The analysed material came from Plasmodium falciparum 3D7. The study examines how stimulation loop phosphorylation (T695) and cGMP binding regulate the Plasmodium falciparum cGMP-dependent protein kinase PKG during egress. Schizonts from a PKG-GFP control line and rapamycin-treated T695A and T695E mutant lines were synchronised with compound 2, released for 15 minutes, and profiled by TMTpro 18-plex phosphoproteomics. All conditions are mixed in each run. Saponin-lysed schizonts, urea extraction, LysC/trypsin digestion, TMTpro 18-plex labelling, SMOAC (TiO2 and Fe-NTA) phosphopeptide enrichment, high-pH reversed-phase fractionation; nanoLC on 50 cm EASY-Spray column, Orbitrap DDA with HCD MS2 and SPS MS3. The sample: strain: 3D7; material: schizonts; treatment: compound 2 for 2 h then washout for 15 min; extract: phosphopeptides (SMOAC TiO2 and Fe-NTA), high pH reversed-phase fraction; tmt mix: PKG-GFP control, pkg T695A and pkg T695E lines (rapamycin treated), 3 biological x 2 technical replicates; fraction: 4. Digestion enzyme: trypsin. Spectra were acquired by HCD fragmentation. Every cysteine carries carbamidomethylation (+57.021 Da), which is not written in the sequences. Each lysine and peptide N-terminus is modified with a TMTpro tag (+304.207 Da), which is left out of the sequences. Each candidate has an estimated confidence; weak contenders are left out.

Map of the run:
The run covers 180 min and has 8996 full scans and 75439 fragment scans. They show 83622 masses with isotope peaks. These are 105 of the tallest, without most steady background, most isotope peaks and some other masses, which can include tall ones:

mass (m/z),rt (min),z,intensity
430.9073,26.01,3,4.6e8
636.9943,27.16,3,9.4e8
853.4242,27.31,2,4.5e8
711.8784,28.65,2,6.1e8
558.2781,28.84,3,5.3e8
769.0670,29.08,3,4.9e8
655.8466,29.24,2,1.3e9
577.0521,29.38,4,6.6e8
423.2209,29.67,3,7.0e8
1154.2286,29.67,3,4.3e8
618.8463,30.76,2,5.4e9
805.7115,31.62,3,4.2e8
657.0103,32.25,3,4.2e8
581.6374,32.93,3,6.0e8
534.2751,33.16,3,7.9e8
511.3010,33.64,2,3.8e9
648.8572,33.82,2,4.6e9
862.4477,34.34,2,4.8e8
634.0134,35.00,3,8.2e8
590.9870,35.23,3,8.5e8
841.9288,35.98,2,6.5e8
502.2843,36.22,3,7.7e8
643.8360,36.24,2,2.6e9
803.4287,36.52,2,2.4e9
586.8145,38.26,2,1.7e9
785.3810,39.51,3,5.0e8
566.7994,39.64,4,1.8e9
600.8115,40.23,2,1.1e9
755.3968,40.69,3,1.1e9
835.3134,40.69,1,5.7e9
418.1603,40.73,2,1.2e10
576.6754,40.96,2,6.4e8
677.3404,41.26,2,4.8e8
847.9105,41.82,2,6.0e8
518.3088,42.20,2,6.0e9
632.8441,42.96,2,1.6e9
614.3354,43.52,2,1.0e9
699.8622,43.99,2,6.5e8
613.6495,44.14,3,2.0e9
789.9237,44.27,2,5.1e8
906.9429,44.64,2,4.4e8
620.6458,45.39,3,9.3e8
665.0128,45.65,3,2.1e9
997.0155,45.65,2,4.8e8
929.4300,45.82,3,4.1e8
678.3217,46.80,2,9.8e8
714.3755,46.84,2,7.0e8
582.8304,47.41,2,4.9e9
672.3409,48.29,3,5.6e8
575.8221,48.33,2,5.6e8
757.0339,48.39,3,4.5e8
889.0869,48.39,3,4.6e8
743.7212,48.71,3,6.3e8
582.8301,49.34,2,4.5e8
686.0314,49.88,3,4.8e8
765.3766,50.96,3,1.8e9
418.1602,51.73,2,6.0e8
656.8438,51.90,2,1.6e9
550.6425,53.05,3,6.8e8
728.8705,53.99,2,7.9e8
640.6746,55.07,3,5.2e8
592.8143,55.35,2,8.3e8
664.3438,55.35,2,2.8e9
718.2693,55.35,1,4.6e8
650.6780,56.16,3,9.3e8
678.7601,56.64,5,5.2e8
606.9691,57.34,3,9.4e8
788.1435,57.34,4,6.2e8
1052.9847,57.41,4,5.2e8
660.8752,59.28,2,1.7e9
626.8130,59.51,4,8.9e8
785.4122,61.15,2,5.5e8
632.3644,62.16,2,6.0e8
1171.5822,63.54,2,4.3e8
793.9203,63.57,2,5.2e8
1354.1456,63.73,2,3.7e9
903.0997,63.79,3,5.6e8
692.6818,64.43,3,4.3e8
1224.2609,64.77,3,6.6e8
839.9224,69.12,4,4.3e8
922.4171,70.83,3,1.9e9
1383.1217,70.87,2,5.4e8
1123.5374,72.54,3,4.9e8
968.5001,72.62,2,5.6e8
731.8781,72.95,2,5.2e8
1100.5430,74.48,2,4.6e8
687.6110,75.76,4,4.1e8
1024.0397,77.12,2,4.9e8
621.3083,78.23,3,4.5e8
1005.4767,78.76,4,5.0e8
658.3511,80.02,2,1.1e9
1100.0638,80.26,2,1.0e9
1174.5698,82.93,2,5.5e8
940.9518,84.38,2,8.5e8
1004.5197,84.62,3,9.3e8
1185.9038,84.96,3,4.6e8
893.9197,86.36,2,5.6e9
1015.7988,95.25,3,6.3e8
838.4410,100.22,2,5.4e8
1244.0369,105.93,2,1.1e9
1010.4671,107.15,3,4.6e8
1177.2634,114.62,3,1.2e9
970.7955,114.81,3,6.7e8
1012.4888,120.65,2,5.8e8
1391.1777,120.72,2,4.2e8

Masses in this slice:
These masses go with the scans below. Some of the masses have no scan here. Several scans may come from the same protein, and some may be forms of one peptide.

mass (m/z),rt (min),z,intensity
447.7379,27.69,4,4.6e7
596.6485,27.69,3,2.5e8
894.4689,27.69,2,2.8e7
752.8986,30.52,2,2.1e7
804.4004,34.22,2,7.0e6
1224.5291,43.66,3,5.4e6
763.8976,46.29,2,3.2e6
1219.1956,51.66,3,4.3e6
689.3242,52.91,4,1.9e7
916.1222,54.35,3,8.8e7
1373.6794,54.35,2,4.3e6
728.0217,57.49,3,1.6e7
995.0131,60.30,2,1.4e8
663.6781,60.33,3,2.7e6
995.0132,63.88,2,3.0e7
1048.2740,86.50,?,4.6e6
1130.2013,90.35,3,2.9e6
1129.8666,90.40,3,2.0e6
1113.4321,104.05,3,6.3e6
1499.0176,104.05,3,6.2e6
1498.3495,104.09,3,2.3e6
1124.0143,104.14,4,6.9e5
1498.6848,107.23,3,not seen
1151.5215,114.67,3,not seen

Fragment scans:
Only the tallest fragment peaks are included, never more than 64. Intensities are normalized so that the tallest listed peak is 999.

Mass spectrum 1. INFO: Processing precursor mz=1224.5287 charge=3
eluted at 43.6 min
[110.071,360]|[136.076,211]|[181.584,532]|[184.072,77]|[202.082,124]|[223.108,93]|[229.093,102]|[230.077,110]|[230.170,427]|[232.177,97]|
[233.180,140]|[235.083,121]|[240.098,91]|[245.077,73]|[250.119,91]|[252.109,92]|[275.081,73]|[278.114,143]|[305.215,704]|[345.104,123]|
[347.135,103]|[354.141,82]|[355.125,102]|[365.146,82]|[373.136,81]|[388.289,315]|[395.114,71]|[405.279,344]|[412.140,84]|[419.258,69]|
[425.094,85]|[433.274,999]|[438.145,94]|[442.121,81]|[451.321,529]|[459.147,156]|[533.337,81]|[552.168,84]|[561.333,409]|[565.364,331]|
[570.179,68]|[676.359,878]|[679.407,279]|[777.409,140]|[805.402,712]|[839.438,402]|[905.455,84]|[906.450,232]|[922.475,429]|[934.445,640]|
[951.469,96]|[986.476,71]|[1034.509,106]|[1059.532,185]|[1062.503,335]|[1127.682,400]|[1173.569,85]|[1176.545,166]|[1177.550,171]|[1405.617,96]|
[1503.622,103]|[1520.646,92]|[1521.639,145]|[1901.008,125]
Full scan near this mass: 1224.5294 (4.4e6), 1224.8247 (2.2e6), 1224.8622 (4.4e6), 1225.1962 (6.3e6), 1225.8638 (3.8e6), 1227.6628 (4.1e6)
Peaks accounted for: 451.32 = y1 +K, 565.36 = y2 +N, 679.41 = y3 +N, 839.44 = y4 +C, 986.48 = y5 +M[Oxidation], 433.27 = b1 +Q, 561.33 = b2 +Q, 676.36 = b3 +D, 805.40 = b4 +E, 934.45 = b5 +E, 1062.50 = b6 +Q, 1176.55 = b7 +N, 1405.62 = b9 +ND, 1520.65 = b10 +D, 922.48 = y5-64, 1059.53 = y6-64, 1503.62 = b10-17, 405.28 = a1, 533.34 = a2, 777.41 = a4, 906.45 = a5, 1034.51 = a6, 184.07 = int. NS-18, 202.08 = int. NS, 229.09 = int. NN, 230.08 = int. ND, 245.08 = int. DE, 250.12 = int. YN-28, 252.11 = int. NH, 275.08 = int. CN, 278.11 = int. YN, 345.10 = int. NDD, 347.14 = int. NSY-18, 355.13 = int. QDE-18, 365.15 = int. NSY, 373.14 = int. QDE, 412.14 = int. CNH, 438.15 = int. NYC, 459.15 = int. NNDD, 110.07 = immonium H, 136.08 = immonium Y, 305.22 = tag ion, 1177.55 = b7+i, 1521.64 = b10+i
Top candidate: QQDEEQNNDDINSYNYCNHM[Oxidation]CNNK, 0.99

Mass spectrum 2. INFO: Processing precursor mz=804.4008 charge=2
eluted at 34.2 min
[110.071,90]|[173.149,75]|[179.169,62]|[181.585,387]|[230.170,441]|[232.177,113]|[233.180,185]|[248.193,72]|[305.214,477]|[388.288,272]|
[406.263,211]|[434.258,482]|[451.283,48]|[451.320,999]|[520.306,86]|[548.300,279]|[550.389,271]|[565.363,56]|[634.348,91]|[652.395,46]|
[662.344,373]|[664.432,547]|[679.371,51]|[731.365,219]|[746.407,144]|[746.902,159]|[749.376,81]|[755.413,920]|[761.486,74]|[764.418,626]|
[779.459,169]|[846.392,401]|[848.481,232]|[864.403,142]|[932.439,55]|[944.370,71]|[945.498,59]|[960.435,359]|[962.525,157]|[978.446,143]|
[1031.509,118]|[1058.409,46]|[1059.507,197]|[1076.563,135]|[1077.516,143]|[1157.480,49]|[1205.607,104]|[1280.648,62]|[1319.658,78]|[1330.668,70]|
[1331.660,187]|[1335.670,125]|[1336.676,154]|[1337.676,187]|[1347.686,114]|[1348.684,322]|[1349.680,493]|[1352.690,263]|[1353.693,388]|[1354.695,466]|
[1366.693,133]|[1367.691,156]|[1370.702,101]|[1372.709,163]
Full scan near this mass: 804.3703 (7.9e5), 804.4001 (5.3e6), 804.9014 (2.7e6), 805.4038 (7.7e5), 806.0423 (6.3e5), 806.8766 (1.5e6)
Peaks accounted for: 451.32 = y1 +K, 550.39 = y2 +V, 664.43 = y3 +N, 779.46 = y4 +D, 434.26 = b1 +E, 548.30 = b2 +N, 662.34 = b3 +N, 944.37 = b5 +S[Phospho]D, 1058.41 = b6 +N, 1157.48 = b7 +V, 848.48 = y5-98, 962.53 = y6-98, 1076.56 = y7-98, 731.37 = b4-98, 846.39 = b5-98, 960.44 = b6-98, 1059.51 = b7-98, 406.26 = a1, 520.31 = a2, 634.35 = a3, 755.41 = parent-98(2+), 305.21 = tag ion
Top candidate: ENNS[Phospho]DNVK, 0.99

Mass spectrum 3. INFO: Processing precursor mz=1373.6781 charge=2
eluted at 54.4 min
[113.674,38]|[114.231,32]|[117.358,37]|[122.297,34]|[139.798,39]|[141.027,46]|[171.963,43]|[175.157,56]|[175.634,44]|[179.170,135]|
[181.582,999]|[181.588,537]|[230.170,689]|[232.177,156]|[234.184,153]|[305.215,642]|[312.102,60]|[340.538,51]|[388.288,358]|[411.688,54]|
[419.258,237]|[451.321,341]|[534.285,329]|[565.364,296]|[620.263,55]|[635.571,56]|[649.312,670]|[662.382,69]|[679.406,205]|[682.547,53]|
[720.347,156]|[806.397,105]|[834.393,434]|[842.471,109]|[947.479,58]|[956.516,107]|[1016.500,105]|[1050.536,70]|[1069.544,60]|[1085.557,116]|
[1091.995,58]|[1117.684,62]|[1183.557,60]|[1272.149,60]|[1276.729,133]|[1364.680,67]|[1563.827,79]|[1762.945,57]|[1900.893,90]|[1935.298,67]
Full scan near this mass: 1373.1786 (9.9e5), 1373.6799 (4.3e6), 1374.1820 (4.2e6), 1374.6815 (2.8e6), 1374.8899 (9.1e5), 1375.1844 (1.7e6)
Peaks accounted for: 451.32 = y1 +K, 565.36 = y2 +N, 679.41 = y3 +N, 842.47 = y4 +Y, 956.52 = y5 +N, 1085.56 = y6 +E, 419.26 = b1 +N, 534.29 = b2 +D, 649.31 = b3 +D, 720.35 = b4 +A, 834.39 = b5 +N, 947.48 = b6 +L, 662.38 = y3-17, 1183.56 = y7-17, 1016.50 = b7-98, 1563.83 = b9-98, 806.40 = a5, 1364.68 = parent-18(2+), 305.22 = tag ion
Top candidate: NDDANLS[Phospho]KDENYNNK, 0.99

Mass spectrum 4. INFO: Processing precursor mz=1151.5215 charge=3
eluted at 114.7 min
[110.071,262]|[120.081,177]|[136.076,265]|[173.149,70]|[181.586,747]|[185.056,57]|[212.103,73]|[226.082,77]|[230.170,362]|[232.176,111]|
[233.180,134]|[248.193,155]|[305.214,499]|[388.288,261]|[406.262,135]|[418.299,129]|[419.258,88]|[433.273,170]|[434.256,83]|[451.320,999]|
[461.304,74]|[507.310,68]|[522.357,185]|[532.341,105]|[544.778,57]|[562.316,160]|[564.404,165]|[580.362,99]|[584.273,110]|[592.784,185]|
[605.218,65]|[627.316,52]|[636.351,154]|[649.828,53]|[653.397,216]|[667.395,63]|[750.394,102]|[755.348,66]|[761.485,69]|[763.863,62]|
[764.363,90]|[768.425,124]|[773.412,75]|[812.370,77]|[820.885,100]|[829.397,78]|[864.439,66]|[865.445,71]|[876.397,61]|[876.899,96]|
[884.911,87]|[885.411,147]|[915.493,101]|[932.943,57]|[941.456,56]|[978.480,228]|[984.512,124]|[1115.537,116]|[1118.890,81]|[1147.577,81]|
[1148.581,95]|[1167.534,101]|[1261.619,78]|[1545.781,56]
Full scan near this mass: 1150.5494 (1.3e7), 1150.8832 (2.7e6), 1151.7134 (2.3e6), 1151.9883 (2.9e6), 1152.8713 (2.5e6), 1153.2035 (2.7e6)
Peaks accounted for: 451.32 = y1 +K, 522.36 = y2 +A, 653.40 = y3 +M, 768.43 = y4 +D, 915.49 = y5 +F, 406.26 = b1 +T, 507.31 = b2 +T, 636.35 = b3 +E, 750.39 = b4 +N, 864.44 = b5 +N, 978.48 = b6 +N, 1115.54 = b7 +H, 984.51 = y6-98, 1147.58 = y7-98, 1261.62 = y8-98, 865.45 = y12-98(2+), 592.78 = b8-98(2+), 763.86 = b11-98(2+), 820.89 = b12-98(2+), 884.91 = b13-98(2+), 941.46 = b14-98(2+), 110.07 = immonium H, 120.08 = immonium F, 136.08 = immonium Y, 305.21 = tag ion, 764.36 = b11-98(2+)+i, 885.41 = b13-98(2+)+i, 1148.58 = y7-98+i
Top candidate: TTENNNHS[Phospho]LNDNQLLNYS[Phospho]FDMAK as its M+1 isotope, 0.99

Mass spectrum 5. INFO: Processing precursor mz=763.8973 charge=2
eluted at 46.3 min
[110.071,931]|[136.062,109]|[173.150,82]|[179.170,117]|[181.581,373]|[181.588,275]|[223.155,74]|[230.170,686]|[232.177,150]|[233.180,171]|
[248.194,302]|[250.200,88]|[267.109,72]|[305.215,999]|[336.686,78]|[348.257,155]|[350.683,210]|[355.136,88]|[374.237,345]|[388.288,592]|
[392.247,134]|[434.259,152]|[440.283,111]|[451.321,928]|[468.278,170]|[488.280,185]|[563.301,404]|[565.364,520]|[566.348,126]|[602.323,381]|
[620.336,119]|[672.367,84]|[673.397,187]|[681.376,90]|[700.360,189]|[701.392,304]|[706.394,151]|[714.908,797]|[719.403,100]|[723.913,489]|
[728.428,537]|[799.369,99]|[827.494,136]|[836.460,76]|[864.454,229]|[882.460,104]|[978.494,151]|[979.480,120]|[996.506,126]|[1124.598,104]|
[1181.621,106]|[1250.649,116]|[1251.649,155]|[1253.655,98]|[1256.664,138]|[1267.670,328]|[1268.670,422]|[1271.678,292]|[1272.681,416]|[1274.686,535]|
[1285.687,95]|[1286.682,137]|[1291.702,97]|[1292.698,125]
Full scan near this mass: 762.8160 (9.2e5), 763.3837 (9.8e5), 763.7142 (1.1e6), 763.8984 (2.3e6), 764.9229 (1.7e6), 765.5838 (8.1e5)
Peaks accounted for: 451.32 = y1 +K, 565.36 = y2 +N, 728.43 = y3 +Y, 827.49 = y4 +V, 799.37 = b4, 488.28 = b2-98, 602.32 = b3-98, 701.39 = b4-98, 864.45 = b5-98, 978.49 = b6-98, 714.91 = parent-98(2+), 305.22 = tag ion
Top candidate: S[Phospho]NNVYNK, 0.99

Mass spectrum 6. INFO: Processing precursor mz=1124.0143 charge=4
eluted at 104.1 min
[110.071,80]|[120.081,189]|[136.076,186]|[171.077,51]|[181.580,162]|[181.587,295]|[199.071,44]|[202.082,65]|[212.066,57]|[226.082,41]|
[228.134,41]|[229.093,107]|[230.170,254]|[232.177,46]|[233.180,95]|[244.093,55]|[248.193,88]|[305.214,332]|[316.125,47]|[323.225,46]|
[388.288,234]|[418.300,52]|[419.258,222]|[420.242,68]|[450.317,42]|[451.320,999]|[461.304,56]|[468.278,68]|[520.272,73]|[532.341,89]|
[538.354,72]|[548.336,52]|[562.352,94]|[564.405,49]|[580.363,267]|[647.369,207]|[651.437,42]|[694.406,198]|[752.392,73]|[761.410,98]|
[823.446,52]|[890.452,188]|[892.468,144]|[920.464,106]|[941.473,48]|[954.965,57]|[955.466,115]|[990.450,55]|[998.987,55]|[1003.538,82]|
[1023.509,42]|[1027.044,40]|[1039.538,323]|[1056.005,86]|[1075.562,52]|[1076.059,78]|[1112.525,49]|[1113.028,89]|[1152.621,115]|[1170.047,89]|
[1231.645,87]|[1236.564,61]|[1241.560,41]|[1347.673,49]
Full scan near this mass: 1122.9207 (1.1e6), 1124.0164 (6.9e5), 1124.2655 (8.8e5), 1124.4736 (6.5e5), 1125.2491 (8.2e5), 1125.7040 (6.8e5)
Peaks accounted for: 451.32 = y1 +K, 580.36 = y2 +E, 694.41 = y3 +N, 823.45 = y4 +E, 990.45 = y5 +S[Phospho], 419.26 = b1 +N, 532.34 = b2 +I, 647.37 = b3 +D, 761.41 = b4 +N, 890.45 = b5 +E, 1003.54 = b6 +L, 1231.65 = b8 +ID, 954.97 = b13(2+), 1112.53 = b16(2+) +SNN, 562.35 = y2-18, 892.47 = y5-98, 1039.54 = y6-98, 520.27 = y6-98(2+), 1152.62 = y7-98, 202.08 = int. SN, 226.08 = int. NE-18, 228.13 = int. NL, 229.09 = int. NN, 244.09 = int. NE, 316.13 = int. SNN, 120.08 = immonium F, 136.08 = immonium Y, 305.21 = tag ion, 955.47 = b13(2+)+i, 1113.03 = b16(2+)+i
Top candidate: NIDNELIDDRYNESNNNCSETSNNLLFS[Phospho]ENEK, 0.99

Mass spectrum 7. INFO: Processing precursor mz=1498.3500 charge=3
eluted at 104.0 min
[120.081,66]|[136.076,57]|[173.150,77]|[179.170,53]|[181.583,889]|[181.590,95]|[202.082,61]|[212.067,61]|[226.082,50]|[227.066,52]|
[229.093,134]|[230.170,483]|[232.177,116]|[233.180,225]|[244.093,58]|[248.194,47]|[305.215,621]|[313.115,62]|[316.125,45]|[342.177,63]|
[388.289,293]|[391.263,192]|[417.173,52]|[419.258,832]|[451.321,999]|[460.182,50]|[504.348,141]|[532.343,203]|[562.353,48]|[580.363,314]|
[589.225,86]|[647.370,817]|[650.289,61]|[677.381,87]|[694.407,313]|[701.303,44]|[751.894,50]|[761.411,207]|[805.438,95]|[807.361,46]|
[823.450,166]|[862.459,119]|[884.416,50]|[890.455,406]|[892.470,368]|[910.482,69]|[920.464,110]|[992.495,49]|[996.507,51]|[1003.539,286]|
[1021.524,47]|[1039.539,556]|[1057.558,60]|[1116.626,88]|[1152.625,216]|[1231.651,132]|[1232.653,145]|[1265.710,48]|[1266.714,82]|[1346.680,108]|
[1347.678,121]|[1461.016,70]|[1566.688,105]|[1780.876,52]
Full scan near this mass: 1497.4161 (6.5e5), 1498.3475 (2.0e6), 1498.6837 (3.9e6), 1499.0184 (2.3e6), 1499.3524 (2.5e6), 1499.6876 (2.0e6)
Same neutral mass as scan 6, in a different charge state and at about the same time. Recurring here: that scan's b4, b5, b6, b8, y1, y2, y3 and y4.
Peaks accounted for: 451.32 = y1 +K, 580.36 = y2 +E, 694.41 = y3 +N, 823.45 = y4 +E, 419.26 = b1 +N, 532.34 = b2 +I, 647.37 = b3 +D, 761.41 = b4 +N, 890.46 = b5 +E, 1003.54 = b6 +L, 1116.63 = b7 +I, 1231.65 = b8 +D, 1346.68 = b9 +D, 751.89 = b10(2+) +R, 562.35 = y2-18, 677.38 = y3-17, 805.44 = y4-18, 892.47 = y5-98, 1039.54 = y6-98, 1152.63 = y7-98, 1265.71 = y8-98, 391.26 = a1, 504.35 = a2, 862.46 = a5, 202.08 = int. SN, 226.08 = int. NE-18, 229.09 = int. NN, 244.09 = int. NE, 316.13 = int. SNN, 342.18 = int. NNL, 417.17 = int. TSNN, 120.08 = immonium F, 136.08 = immonium Y, 305.22 = tag ion, 1232.65 = b8+i, 1347.68 = b9+i
Top candidate: NIDNELIDDRYNESNNNCSETSNNLLFS[Phospho]ENEK, 0.99

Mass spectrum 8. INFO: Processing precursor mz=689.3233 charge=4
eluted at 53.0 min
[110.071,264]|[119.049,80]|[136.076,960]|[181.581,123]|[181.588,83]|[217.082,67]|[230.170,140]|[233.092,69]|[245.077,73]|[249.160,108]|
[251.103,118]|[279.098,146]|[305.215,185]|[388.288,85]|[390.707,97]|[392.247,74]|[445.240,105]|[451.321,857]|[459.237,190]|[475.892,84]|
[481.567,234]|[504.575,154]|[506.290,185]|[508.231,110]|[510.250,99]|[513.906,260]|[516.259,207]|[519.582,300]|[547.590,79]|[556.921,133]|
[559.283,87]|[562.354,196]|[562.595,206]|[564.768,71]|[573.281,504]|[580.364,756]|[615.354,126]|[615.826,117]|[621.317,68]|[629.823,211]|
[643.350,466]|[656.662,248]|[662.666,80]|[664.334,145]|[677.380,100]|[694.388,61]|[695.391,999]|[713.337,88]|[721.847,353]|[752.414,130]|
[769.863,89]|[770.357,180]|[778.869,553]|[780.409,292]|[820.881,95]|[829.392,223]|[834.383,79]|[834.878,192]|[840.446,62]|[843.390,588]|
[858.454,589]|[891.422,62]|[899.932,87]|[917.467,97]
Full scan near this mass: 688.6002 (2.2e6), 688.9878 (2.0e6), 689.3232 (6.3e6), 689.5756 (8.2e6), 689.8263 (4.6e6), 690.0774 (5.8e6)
Peaks accounted for: 451.32 = y1 +K, 580.36 = y2 +E, 695.39 = y3 +D, 858.45 = y4 +Y, 392.25 = b1 +S, 506.29 = b2 +N, 643.35 = b3 +H, 780.41 = b4 +H, 390.71 = b4(2+), 917.47 = b5 +H, 459.24 = b5(2+), 516.26 = b6(2+) +N, 573.28 = b7(2+) +N, 629.82 = b8(2+) +I, 562.35 = y2-18, 677.38 = y3-18, 840.45 = y4-18, 564.77 = b7-17(2+), 664.33 = b9-98(2+), 721.85 = b10-98(2+), 778.87 = b11-98(2+), 843.39 = b12-98(2+), 899.93 = b13-98(2+), 615.35 = a3, 752.41 = a4, 217.08 = int. DE-28, 245.08 = int. DE, 251.10 = int. YD-28, 279.10 = int. YD, 110.07 = immonium H, 136.08 = immonium Y, 305.22 = tag ion
Top candidate: SNHHHNNIS[Phospho]DNELYDEK, 0.99

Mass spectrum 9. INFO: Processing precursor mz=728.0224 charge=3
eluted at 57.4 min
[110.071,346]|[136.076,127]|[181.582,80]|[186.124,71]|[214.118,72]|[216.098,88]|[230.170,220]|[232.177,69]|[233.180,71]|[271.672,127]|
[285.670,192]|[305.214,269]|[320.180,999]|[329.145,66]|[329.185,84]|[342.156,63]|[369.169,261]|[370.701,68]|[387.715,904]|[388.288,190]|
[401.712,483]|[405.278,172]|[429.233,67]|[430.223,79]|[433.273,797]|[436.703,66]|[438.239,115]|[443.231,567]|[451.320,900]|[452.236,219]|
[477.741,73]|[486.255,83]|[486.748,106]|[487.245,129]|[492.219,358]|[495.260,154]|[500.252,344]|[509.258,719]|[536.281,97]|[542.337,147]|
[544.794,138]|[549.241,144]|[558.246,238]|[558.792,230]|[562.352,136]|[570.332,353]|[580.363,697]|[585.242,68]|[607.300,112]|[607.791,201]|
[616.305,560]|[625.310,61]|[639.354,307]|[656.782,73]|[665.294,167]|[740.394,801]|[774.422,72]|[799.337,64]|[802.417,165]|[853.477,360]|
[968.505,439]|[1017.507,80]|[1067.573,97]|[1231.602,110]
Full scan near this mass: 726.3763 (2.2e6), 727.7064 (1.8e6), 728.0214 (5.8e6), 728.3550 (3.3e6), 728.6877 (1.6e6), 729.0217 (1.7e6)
Peaks accounted for: 451.32 = y1 +K, 580.36 = y2 +E, 740.39 = y3 +C, 370.70 = y3(2+), 853.48 = y4 +L, 968.51 = y5 +D, 1067.57 = y6 +V, 433.27 = b1 +Q, 570.33 = b2 +H, 285.67 = b2(2+), 369.17 = b3(2+) +S[Phospho], 558.25 = b6(2+) +YTN, 665.29 = b8(2+) +VD, 562.35 = y2-18, 639.35 = b3-98, 320.18 = b3-98(2+), 802.42 = b4-98, 401.71 = b4-98(2+), 452.24 = b5-98(2+), 492.22 = b5-18(2+), 1017.51 = b6-98, 509.26 = b6-98(2+), 549.24 = b6-18(2+), 558.79 = b7-98(2+), 1231.60 = b8-98, 616.31 = b8-98(2+), 656.78 = b8-17(2+), 405.28 = a1, 542.34 = a2, 186.12 = int. NV-28, 214.12 = int. NV, 216.10 = int. TN, 329.15 = int. NVD, 110.07 = immonium H, 136.08 = immonium Y, 305.21 = tag ion
Top candidate: QHS[Phospho]YTNVDLCEK, 0.99

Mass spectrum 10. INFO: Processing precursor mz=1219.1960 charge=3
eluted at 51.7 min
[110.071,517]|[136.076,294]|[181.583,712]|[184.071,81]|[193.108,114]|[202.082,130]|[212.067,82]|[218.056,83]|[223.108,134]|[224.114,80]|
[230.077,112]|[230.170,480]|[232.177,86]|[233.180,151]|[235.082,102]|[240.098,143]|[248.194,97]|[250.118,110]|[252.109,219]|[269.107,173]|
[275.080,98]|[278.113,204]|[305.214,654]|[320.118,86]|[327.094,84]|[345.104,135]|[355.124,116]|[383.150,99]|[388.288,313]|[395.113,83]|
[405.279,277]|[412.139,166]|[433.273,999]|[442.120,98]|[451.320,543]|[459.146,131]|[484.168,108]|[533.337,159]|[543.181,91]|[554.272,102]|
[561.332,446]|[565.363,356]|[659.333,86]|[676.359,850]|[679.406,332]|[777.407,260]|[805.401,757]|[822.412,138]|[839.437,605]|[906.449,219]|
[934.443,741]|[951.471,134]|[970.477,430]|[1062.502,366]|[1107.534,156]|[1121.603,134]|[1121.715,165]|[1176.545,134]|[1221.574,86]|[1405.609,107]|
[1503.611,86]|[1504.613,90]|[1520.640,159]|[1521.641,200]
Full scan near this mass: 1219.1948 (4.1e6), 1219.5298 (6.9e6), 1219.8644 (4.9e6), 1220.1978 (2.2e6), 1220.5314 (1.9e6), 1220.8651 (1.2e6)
Relative to scan 1, this peptide measures about 16.00 Da lighter. Recurring here: scan 1's b6, b7, b9, b10, y1, y2, y3 and y4. Moved by the same mass: scan 1's y5 to 970.48.
Peaks accounted for: 451.32 = y1 +K, 565.36 = y2 +N, 679.41 = y3 +N, 839.44 = y4 +C, 970.48 = y5 +M, 1107.53 = y6 +H, 554.27 = y6(2+), 1221.57 = y7 +N, 433.27 = b1 +Q, 561.33 = b2 +Q, 676.36 = b3 +D, 805.40 = b4 +E, 934.44 = b5 +E, 1062.50 = b6 +Q, 1176.55 = b7 +N, 1405.61 = b9 +ND, 1520.64 = b10 +D, 822.41 = y4-17, 659.33 = b3-17, 1503.61 = b10-17, 405.28 = a1, 533.34 = a2, 777.41 = a4, 906.45 = a5, 184.07 = int. NS-18, 202.08 = int. NS, 224.11 = int. NH-28, 230.08 = int. ND, 250.12 = int. YN-28, 252.11 = int. NH, 269.11 = int. HM, 275.08 = int. CN, 278.11 = int. YN, 345.10 = int. NDD, 383.15 = int. NHM, 412.14 = int. CNH, 459.15 = int. NNDD, 543.18 = int. CNHM, 110.07 = immonium H, 136.08 = immonium Y, 305.21 = tag ion, 1504.61 = b10-17+i, 1521.64 = b10+i
Top candidate: QQDEEQNNDDINSYNYCNHMCNNK, 0.99

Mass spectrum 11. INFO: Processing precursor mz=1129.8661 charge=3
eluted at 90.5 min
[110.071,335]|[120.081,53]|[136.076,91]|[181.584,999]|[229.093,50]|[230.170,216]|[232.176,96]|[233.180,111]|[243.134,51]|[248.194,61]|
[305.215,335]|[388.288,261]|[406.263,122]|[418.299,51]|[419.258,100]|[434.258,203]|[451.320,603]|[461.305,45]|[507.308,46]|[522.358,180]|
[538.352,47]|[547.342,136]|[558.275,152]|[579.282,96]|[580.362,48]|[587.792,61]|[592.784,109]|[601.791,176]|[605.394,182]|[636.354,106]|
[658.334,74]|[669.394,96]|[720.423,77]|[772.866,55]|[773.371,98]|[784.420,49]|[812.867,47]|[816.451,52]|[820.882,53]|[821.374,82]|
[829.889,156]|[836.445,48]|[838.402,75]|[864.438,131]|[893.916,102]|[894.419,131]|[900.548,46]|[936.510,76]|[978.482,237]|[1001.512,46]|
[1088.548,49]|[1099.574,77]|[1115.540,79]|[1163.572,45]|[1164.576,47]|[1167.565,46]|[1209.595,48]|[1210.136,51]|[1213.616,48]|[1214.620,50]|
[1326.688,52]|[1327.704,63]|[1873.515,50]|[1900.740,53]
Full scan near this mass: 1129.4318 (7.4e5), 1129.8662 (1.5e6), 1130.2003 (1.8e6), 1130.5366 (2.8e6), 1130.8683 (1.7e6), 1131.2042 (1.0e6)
Peaks accounted for: 451.32 = y1 +K, 522.36 = y2 +A, 669.39 = y3 +M[Oxidation], 784.42 = y4 +D, 406.26 = b1 +T, 507.31 = b2 +T, 636.35 = b3 +E, 864.44 = b5 +NN, 978.48 = b6 +N, 1115.54 = b7 +H, 558.28 = b7(2+), 601.79 = b8(2+) +S, 658.33 = b9(2+) +L, 772.87 = b11(2+) +ND, 829.89 = b12(2+) +N, 893.92 = b13(2+) +Q, 605.39 = y3-64, 720.42 = y4-64, 1163.57 = y7-98, 592.78 = b8-18(2+), 820.88 = b12-18(2+), 821.37 = b12-17(2+), 836.45 = a5, 229.09 = int. NN, 110.07 = immonium H, 120.08 = immonium F, 136.08 = immonium Y, 305.22 = tag ion, 773.37 = b11(2+)+i, 894.42 = b13(2+)+i, 1164.58 = y7-98+i
Top candidate: TTENNNHSLNDNQLLNYS[Phospho]FDM[Oxidation]AK, 0.90; alternatively TTENNNHSLNDNQLLNY[Phospho]SFDM[Oxidation]AK, 0.10
Localization is not certain.

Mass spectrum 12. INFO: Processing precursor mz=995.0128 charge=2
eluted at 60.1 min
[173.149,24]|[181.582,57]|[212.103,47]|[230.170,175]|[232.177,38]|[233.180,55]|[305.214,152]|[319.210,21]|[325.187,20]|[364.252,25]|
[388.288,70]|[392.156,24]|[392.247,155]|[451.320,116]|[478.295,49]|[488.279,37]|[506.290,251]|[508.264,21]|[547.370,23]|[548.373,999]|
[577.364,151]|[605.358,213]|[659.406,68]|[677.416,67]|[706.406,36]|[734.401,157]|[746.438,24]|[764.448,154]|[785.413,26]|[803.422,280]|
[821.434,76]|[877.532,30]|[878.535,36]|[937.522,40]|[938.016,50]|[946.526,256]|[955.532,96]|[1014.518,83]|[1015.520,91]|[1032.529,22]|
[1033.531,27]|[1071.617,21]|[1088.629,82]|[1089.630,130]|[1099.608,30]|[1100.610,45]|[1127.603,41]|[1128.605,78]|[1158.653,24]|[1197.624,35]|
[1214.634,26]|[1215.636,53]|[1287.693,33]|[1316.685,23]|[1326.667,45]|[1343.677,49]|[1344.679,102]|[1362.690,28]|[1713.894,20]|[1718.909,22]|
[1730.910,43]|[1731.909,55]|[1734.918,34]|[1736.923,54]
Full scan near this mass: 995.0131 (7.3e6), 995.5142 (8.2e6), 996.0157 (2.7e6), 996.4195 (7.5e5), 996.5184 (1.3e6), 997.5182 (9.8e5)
Peaks accounted for: 451.32 = y1 +K, 548.37 = y2 +P, 677.42 = y3 +E, 764.45 = y4 +S, 877.53 = y5 +I, 1088.63 = y7 +PN, 392.25 = b1 +S, 506.29 = b2 +N, 605.36 = b3 +V, 734.40 = b4 +E, 659.41 = y3-18, 746.44 = y4-18, 488.28 = b2-18, 803.42 = b5-98, 1014.52 = b7-98, 1127.60 = b8-98, 1214.63 = b9-98, 1343.68 = b10-98, 364.25 = a1, 478.30 = a2, 577.36 = a3, 706.41 = a4, 212.10 = int. PN, 325.19 = int. PNI, 305.21 = tag ion, 1015.52 = b7-98+i
Top candidate: SNVES[Phospho]PNISEPK, 0.99

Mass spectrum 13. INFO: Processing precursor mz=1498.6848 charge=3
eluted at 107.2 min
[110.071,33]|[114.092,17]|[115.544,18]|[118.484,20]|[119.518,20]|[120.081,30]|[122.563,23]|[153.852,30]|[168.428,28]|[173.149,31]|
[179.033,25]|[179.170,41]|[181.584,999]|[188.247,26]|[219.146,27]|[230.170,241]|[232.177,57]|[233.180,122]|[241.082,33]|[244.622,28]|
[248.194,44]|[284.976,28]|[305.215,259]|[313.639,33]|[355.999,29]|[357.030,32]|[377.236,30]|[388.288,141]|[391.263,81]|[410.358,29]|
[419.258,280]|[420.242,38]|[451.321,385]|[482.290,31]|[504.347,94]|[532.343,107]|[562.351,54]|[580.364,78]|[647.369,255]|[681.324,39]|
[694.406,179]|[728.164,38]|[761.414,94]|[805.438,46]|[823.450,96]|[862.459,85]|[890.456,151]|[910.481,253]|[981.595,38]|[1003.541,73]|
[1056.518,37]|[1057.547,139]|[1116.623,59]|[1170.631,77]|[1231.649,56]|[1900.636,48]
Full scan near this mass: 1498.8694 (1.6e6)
Peaks accounted for: 451.32 = y1 +K, 580.36 = y2 +E, 694.41 = y3 +N, 823.45 = y4 +E, 910.48 = y5 +S, 1057.55 = y6 +F, 1170.63 = y7 +L, 419.26 = b1 +N, 532.34 = b2 +I, 647.37 = b3 +D, 761.41 = b4 +N, 890.46 = b5 +E, 1003.54 = b6 +L, 1116.62 = b7 +I, 1231.65 = b8 +D, 562.35 = y2-18, 805.44 = y4-18, 391.26 = a1, 504.35 = a2, 862.46 = a5, 120.08 = immonium F, 305.22 = tag ion
Top candidate: NIDNELIDDRYNESNNNCSETS[Phospho]NNLLFSENEK as its M+1 isotope, 0.30; alternatively NIDNELIDDRYNESNNNCS[Phospho]ETSNNLLFSENEK as its M+1 isotope, 0.25; alternatively NIDNELIDDRYNES[Phospho]NNNCSETSNNLLFSENEK as its M+1 isotope, 0.15; alternatively NIDNELIDDRYNESNNNCSET[Phospho]SNNLLFSENEK as its M+1 isotope, 0.10
Localization is not certain.

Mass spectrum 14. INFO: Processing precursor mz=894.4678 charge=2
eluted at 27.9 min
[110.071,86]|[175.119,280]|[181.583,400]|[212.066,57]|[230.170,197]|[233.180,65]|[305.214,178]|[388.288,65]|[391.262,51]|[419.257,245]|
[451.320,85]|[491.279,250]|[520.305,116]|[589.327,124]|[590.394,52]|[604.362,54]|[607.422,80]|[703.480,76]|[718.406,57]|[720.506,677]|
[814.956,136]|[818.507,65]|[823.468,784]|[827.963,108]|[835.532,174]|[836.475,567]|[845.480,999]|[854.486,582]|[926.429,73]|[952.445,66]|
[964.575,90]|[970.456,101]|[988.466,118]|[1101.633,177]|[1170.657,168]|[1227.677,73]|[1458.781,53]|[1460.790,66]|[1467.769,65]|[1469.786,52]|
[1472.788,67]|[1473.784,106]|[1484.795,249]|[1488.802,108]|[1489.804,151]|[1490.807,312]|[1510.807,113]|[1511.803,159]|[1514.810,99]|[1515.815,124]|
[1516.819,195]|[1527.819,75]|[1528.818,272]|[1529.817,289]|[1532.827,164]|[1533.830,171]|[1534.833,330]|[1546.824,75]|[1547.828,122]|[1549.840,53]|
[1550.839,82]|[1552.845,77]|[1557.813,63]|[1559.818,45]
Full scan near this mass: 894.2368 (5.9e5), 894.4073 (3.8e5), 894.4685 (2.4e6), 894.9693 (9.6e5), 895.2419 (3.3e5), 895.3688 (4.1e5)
Peaks accounted for: 175.12 = y1 +R, 607.42 = y2 +K, 720.51 = y3 +I, 835.53 = y4 +D, 964.58 = y5 +E, 1101.63 = y6 +H, 419.26 = b1 +N, 520.31 = b2 +T, 590.39 = y2-17, 703.48 = y3-17, 818.51 = y4-17, 1170.66 = y7-98, 589.33 = b3-98, 970.46 = b6-98, 391.26 = a1, 845.48 = parent-98(2+), 110.07 = immonium H, 305.21 = tag ion
Top candidate: NTS[Phospho]HEDIKR, 0.99

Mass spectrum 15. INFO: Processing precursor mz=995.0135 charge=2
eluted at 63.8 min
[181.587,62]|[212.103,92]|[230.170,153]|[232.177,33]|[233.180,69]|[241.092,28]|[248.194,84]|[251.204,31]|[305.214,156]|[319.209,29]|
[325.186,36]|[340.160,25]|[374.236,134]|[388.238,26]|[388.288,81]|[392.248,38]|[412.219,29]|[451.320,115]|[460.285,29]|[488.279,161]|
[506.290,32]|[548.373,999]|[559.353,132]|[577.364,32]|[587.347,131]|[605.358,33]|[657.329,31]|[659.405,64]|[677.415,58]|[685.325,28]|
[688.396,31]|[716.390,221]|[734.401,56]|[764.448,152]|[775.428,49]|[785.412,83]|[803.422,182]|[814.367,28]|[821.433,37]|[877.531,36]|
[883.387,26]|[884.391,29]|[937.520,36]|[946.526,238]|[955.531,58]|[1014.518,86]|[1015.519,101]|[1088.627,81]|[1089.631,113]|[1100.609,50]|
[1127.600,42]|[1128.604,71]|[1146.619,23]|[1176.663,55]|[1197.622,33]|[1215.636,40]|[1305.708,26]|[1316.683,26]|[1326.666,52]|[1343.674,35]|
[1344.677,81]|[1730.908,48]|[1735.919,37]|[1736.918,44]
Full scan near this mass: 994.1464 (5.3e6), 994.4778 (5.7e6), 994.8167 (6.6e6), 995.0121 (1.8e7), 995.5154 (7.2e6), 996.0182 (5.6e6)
Same precursor as scan 12, but 4 min later. A modification may sit on another residue here, which would move the fragments between the two sites. Shared peaks include scan 12's y1, y2, y3, y4, y5 and y7.
Peaks accounted for: 451.32 = y1 +K, 548.37 = y2 +P, 677.42 = y3 +E, 764.45 = y4 +S, 877.53 = y5 +I, 1088.63 = y7 +PN, 685.33 = b3 +S[Phospho]NV, 814.37 = b4 +E, 659.41 = y3-18, 488.28 = b2-98, 587.35 = b3-98, 716.39 = b4-98, 803.42 = b5-98, 883.39 = b5-18, 1014.52 = b7-98, 1127.60 = b8-98, 1343.67 = b10-98, 657.33 = a3, 212.10 = int. PN, 325.19 = int. PNI, 412.22 = int. SPNI, 305.21 = tag ion, 1015.52 = b7-98+i
Top candidate: S[Phospho]NVESPNISEPK, 0.85; alternatively SNVES[Phospho]PNISEPK, 0.15
Localization is not certain.

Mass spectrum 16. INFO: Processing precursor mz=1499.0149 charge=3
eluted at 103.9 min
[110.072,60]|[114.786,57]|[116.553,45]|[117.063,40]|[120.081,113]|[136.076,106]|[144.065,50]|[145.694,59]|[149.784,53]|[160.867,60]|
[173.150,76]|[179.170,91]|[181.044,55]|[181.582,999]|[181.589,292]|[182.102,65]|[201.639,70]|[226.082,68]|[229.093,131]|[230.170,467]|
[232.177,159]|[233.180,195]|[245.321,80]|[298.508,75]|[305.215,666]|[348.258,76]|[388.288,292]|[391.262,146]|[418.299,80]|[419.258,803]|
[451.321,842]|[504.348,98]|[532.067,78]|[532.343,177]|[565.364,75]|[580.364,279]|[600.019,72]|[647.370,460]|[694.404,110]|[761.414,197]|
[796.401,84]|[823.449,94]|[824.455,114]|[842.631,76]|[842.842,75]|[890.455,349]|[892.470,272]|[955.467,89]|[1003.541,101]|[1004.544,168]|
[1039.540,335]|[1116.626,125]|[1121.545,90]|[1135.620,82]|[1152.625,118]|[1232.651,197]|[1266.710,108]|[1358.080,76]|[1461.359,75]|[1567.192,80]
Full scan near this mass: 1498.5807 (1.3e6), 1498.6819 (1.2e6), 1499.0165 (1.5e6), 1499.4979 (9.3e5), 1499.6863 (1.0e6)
Peaks accounted for: 451.32 = y1 +K, 580.36 = y2 +E, 694.40 = y3 +N, 823.45 = y4 +E, 419.26 = b1 +N, 532.34 = b2 +I, 647.37 = b3 +D, 761.41 = b4 +N, 890.46 = b5 +E, 1003.54 = b6 +L, 1116.63 = b7 +I, 955.47 = b13(2+), 892.47 = y5-98, 1039.54 = y6-98, 1152.63 = y7-98, 391.26 = a1, 504.35 = a2, 229.09 = int. NN, 120.08 = immonium F, 136.08 = immonium Y, 305.22 = tag ion, 824.46 = y4+i, 1004.54 = b6+i
Top candidate: NIDNELIDDRYN[Deamidated]ESNNNCSETSNNLLFS[Phospho]ENEK as its M+1 isotope, 0.40; alternatively NIDNELIDDRYNESNNNCSETSNNLLFS[Phospho]ENEK as its M+2 isotope, 0.25; alternatively NIDNELIDDRYNESN[Deamidated]NNCSETSNNLLFS[Phospho]ENEK as its M+1 isotope, 0.05; alternatively NIDNELIDDRYNESNNN[Deamidated]CSETSNNLLFS[Phospho]ENEK as its M+1 isotope, 0.05
A deamidated peptide is hard to tell from a heavier isotope of the unmodified one.

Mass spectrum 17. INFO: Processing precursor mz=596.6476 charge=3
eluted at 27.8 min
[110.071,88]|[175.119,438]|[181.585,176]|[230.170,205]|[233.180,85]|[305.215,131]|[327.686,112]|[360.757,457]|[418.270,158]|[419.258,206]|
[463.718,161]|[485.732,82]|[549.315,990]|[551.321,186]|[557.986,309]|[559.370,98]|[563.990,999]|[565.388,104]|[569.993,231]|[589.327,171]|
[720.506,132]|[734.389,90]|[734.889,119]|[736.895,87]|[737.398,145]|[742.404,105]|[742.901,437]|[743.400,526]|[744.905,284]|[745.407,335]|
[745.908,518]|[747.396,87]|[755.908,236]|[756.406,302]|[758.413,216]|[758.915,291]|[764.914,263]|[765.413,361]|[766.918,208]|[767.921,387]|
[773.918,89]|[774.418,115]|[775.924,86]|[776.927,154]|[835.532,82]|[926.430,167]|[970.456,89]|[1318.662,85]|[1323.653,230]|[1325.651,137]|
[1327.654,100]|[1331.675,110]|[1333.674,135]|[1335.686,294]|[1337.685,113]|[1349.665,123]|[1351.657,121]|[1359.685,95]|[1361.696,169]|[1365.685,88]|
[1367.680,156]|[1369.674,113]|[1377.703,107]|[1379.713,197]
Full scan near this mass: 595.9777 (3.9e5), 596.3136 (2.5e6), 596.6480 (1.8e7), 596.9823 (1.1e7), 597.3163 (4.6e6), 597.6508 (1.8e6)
The same neutral mass as scan 14, at another charge and at about the same time. The peaks in common include scan 14's b1, y1, y3 and y4.
Peaks accounted for: 175.12 = y1 +R, 720.51 = y3 +IK, 360.76 = y3(2+), 835.53 = y4 +D, 418.27 = y4(2+), 551.32 = y6(2+) +HE, 1369.67 = y8 +TS[Phospho], 419.26 = b1 +N, 589.33 = b3-98, 970.46 = b6-98, 485.73 = b6-98(2+), 563.99 = parent-98(3+), 110.07 = immonium H, 305.22 = tag ion
Top candidate: NTS[Phospho]HEDIKR, 0.55; alternatively NT[Phospho]SHEDIKR, 0.45
Localization is not certain.

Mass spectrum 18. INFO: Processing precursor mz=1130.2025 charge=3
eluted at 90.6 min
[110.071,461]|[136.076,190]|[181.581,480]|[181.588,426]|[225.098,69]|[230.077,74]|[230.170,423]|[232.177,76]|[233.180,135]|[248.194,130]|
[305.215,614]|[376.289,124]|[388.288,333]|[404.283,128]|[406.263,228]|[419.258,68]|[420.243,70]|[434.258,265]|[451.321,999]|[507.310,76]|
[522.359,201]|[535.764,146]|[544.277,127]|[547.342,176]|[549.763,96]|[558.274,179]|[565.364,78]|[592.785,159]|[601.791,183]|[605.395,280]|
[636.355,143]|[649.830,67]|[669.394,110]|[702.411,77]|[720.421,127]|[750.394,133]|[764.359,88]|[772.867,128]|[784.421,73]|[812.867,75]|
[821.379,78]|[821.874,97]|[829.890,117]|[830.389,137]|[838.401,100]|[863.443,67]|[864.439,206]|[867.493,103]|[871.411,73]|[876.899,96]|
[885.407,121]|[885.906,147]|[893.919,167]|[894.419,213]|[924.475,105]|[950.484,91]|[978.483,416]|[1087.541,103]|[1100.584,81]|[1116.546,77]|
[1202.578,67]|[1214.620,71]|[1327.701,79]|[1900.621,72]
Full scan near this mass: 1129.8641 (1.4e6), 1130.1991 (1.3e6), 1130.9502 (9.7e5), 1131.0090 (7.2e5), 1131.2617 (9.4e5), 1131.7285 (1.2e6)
Peaks accounted for: 451.32 = y1 +K, 522.36 = y2 +A, 669.39 = y3 +M[Oxidation], 784.42 = y4 +D, 406.26 = b1 +T, 507.31 = b2 +T, 636.36 = b3 +E, 750.39 = b4 +N, 864.44 = b5 +N, 978.48 = b6 +N, 558.27 = b7(2+) +H, 1202.58 = b8 +S, 601.79 = b8(2+), 772.87 = b11(2+) +LND, 829.89 = b12(2+) +N, 893.92 = b13(2+) +Q, 605.40 = y3-64, 720.42 = y4-64, 867.49 = y5-64, 549.76 = b7-17(2+), 592.79 = b8-18(2+), 764.36 = b11-17(2+), 821.38 = b12-17(2+), 885.41 = b13-17(2+), 950.48 = a6, 225.10 = int. HS, 230.08 = int. ND, 110.07 = immonium H, 136.08 = immonium Y, 305.22 = tag ion, 821.87 = b12-17(2+)+i, 830.39 = b12(2+)+i, 885.91 = b13-17(2+)+i, 894.42 = b13(2+)+i
Top candidate: TTENNNHSLNDNQLLNY[Phospho]SFDM[Oxidation]AK as its M+1 isotope, 0.50; alternatively TTENNNHSLNDNQLLNYS[Phospho]FDM[Oxidation]AK as its M+1 isotope, 0.45
Localization is not certain.

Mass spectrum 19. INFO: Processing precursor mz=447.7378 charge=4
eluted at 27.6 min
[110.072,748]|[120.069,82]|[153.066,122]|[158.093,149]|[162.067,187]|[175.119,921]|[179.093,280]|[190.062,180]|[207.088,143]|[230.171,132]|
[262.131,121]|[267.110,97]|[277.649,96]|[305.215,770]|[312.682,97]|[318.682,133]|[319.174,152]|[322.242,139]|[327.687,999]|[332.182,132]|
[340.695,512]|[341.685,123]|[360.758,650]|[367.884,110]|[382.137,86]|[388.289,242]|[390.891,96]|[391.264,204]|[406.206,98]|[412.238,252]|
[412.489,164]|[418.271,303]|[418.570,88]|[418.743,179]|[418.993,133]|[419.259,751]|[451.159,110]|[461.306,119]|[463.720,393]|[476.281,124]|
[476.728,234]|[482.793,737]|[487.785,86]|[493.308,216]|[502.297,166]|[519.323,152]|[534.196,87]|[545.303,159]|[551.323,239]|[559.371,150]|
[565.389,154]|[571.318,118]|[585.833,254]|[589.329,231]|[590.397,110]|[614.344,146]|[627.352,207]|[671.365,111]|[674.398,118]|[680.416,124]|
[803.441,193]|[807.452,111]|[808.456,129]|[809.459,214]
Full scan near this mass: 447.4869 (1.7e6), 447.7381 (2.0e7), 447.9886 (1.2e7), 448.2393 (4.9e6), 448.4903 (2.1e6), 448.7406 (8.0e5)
Peaks accounted for: 175.12 = y1 +R, 360.76 = y3(2+) +IK, 418.27 = y4(2+) +D, 482.79 = y5(2+) +E, 551.32 = y6(2+) +H, 367.88 = y6(3+), 419.26 = b1 +N, 158.09 = y1-17, 590.40 = y2-17, 585.83 = y7-98(2+), 502.30 = b2-18, 589.33 = b3-98, 391.26 = a1, 382.14 = int. HED, 110.07 = immonium H, 305.22 = tag ion
Top candidate: NTS[Phospho]HEDIKR, 0.65; alternatively NT[Phospho]SHEDIKR, 0.35
Localization is not certain.

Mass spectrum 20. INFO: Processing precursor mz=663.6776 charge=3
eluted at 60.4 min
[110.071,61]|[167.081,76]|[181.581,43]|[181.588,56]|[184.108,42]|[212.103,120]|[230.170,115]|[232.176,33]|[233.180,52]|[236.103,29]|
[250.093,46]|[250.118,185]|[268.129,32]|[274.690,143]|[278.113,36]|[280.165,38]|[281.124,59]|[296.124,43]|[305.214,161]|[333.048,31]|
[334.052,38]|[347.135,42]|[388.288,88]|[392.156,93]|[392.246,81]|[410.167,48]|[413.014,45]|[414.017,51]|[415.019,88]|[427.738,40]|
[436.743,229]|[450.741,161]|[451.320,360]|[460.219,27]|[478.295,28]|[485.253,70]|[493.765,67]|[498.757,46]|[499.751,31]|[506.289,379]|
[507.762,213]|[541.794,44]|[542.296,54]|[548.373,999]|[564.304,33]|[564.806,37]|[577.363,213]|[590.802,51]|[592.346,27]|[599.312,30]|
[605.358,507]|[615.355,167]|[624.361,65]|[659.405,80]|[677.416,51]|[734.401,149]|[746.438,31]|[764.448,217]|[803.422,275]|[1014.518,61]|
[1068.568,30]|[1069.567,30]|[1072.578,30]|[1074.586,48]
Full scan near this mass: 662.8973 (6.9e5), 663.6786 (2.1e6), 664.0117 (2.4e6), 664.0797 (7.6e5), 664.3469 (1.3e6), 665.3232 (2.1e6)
Same neutral mass as scan 12, at another charge and at about the same time. Shared peaks include scan 12's b1, b2, b3, b4, y1, y2, y3 and y4.
Peaks accounted for: 451.32 = y1 +K, 548.37 = y2 +P, 274.69 = y2(2+), 677.42 = y3 +E, 764.45 = y4 +S, 392.25 = b1 +S, 506.29 = b2 +N, 605.36 = b3 +V, 734.40 = b4 +E, 659.41 = y3-18, 746.44 = y4-18, 803.42 = b5-98, 1014.52 = b7-98, 478.30 = a2, 577.36 = a3, 184.11 = int. PN-28, 212.10 = int. PN, 305.21 = tag ion
Top candidate: SNVES[Phospho]PNISEPK, 0.99

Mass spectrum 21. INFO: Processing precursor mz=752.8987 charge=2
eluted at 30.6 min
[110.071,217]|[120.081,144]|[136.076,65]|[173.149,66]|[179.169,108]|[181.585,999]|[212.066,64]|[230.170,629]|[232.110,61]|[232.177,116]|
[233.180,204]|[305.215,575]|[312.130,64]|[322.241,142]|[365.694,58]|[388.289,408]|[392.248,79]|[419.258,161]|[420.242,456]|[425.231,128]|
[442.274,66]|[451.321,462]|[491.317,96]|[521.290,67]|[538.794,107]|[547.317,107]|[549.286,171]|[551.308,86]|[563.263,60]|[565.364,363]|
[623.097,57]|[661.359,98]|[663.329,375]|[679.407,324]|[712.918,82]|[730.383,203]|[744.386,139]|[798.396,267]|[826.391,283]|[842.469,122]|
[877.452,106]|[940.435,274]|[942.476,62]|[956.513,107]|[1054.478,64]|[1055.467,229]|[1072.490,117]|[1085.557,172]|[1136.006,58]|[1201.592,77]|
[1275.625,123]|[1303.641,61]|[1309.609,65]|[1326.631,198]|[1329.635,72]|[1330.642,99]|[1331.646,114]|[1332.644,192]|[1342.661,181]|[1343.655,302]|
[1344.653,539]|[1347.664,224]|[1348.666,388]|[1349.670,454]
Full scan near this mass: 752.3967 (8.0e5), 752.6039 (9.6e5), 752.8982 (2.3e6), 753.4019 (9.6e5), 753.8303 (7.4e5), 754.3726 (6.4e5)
Compared with scan 3, the neutral mass is about 1241.56 Da lighter. Shared peaks include scan 3's y1, y2, y3, y4, y5 and y6.
Peaks accounted for: 451.32 = y1 +K, 565.36 = y2 +N, 679.41 = y3 +N, 842.47 = y4 +Y, 956.51 = y5 +N, 1085.56 = y6 +E, 420.24 = b1 +D, 549.29 = b2 +E, 663.33 = b3 +N, 826.39 = b4 +Y, 940.44 = b5 +N, 1054.48 = b6 +N, 392.25 = a1, 521.29 = a2, 798.40 = a4, 744.39 = parent-17(2+), 136.08 = immonium Y, 305.22 = tag ion
Top candidate: DENYNNK, 0.99

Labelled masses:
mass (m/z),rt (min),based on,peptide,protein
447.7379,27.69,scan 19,NTS[Phospho]HEDIKR (site uncertain),SEY1
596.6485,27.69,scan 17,NTS[Phospho]HEDIKR (site uncertain),SEY1
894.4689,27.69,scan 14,NTS[Phospho]HEDIKR,SEY1
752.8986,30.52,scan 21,DENYNNK,SEY1
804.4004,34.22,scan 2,ENNS[Phospho]DNVK,"Phospholipid-transporting ATPase, putative (Q8I5I3)"
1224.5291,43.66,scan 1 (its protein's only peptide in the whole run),QQDEEQNNDDINSYNYCNHM[Oxidation]CNNK,"Insulinase, putative (Q8III5) (rests on one peptide)"
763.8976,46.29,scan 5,S[Phospho]NNVYNK,"Phospholipid-transporting ATPase, putative (Q8I5I3)"
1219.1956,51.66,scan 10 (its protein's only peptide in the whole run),QQDEEQNNDDINSYNYCNHMCNNK,"Insulinase, putative (Q8III5) (rests on one peptide)"
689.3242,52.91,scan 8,SNHHHNNIS[Phospho]DNELYDEK,"Phospholipid-transporting ATPase, putative (Q8I5I3)"
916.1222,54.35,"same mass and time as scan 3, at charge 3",NDDANLS[Phospho]KDENYNNK,SEY1
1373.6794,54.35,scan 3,NDDANLS[Phospho]KDENYNNK,SEY1
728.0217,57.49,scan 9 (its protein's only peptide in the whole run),QHS[Phospho]YTNVDLCEK,Uncharacterized protein (Q8I1W8) (rests on one peptide)
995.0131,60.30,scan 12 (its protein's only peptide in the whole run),SNVES[Phospho]PNISEPK,"Prefoldin subunit 2, putative (Q8ILS7) (rests on one peptide)"
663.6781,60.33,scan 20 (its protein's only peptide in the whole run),SNVES[Phospho]PNISEPK,"Prefoldin subunit 2, putative (Q8ILS7) (rests on one peptide)"
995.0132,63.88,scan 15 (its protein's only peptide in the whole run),S[Phospho]NVESPNISEPK (site uncertain),"Prefoldin subunit 2, putative (Q8ILS7) (rests on one peptide)"
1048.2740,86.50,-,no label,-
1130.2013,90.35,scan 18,TTENNNHSLNDNQLLNY[Phospho]SFDM[Oxidation]AK as its M+1 isotope (site uncertain),"Phospholipid-transporting ATPase, putative (Q8I5I3)"
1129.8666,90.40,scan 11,TTENNNHSLNDNQLLNYS[Phospho]FDM[Oxidation]AK (site uncertain),"Phospholipid-transporting ATPase, putative (Q8I5I3)"
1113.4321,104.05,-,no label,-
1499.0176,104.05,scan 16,NIDNELIDDRYN[Deamidated]ESNNNCSETSNNLLFS[Phospho]ENEK as its M+1 isotope (only a guess),"Phospholipid-transporting ATPase, putative (Q8I5I3), if the peptide is right"
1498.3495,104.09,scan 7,NIDNELIDDRYNESNNNCSETSNNLLFS[Phospho]ENEK,"Phospholipid-transporting ATPase, putative (Q8I5I3)"
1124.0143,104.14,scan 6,NIDNELIDDRYNESNNNCSETSNNLLFS[Phospho]ENEK,"Phospholipid-transporting ATPase, putative (Q8I5I3)"
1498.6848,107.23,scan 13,NIDNELIDDRYNESNNNCSETS[Phospho]NNLLFSENEK as its M+1 isotope (site uncertain),"Phospholipid-transporting ATPase, putative (Q8I5I3)"
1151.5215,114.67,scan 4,TTENNNHS[Phospho]LNDNQLLNYS[Phospho]FDMAK as its M+1 isotope,"Phospholipid-transporting ATPase, putative (Q8I5I3)"

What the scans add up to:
- Scans 2, 4, 5, 6, 7, 8, 11, 13 and 18: 5 peptides of Phospholipid-transporting ATPase, putative (PF3D7_1223400, Q8I5I3). These scans cover residues 210-216, 227-258, 395-417, 846-862 and 1031-1038 of its 1618 residues. Scan 16 may belong here too.
- Scans 3, 14, 17, 19 and 21: 3 peptides of Protein SEY1 homolog (SEY1, Q8ILT5). These scans cover residues 434-442 and 643-657 of its 937 residues.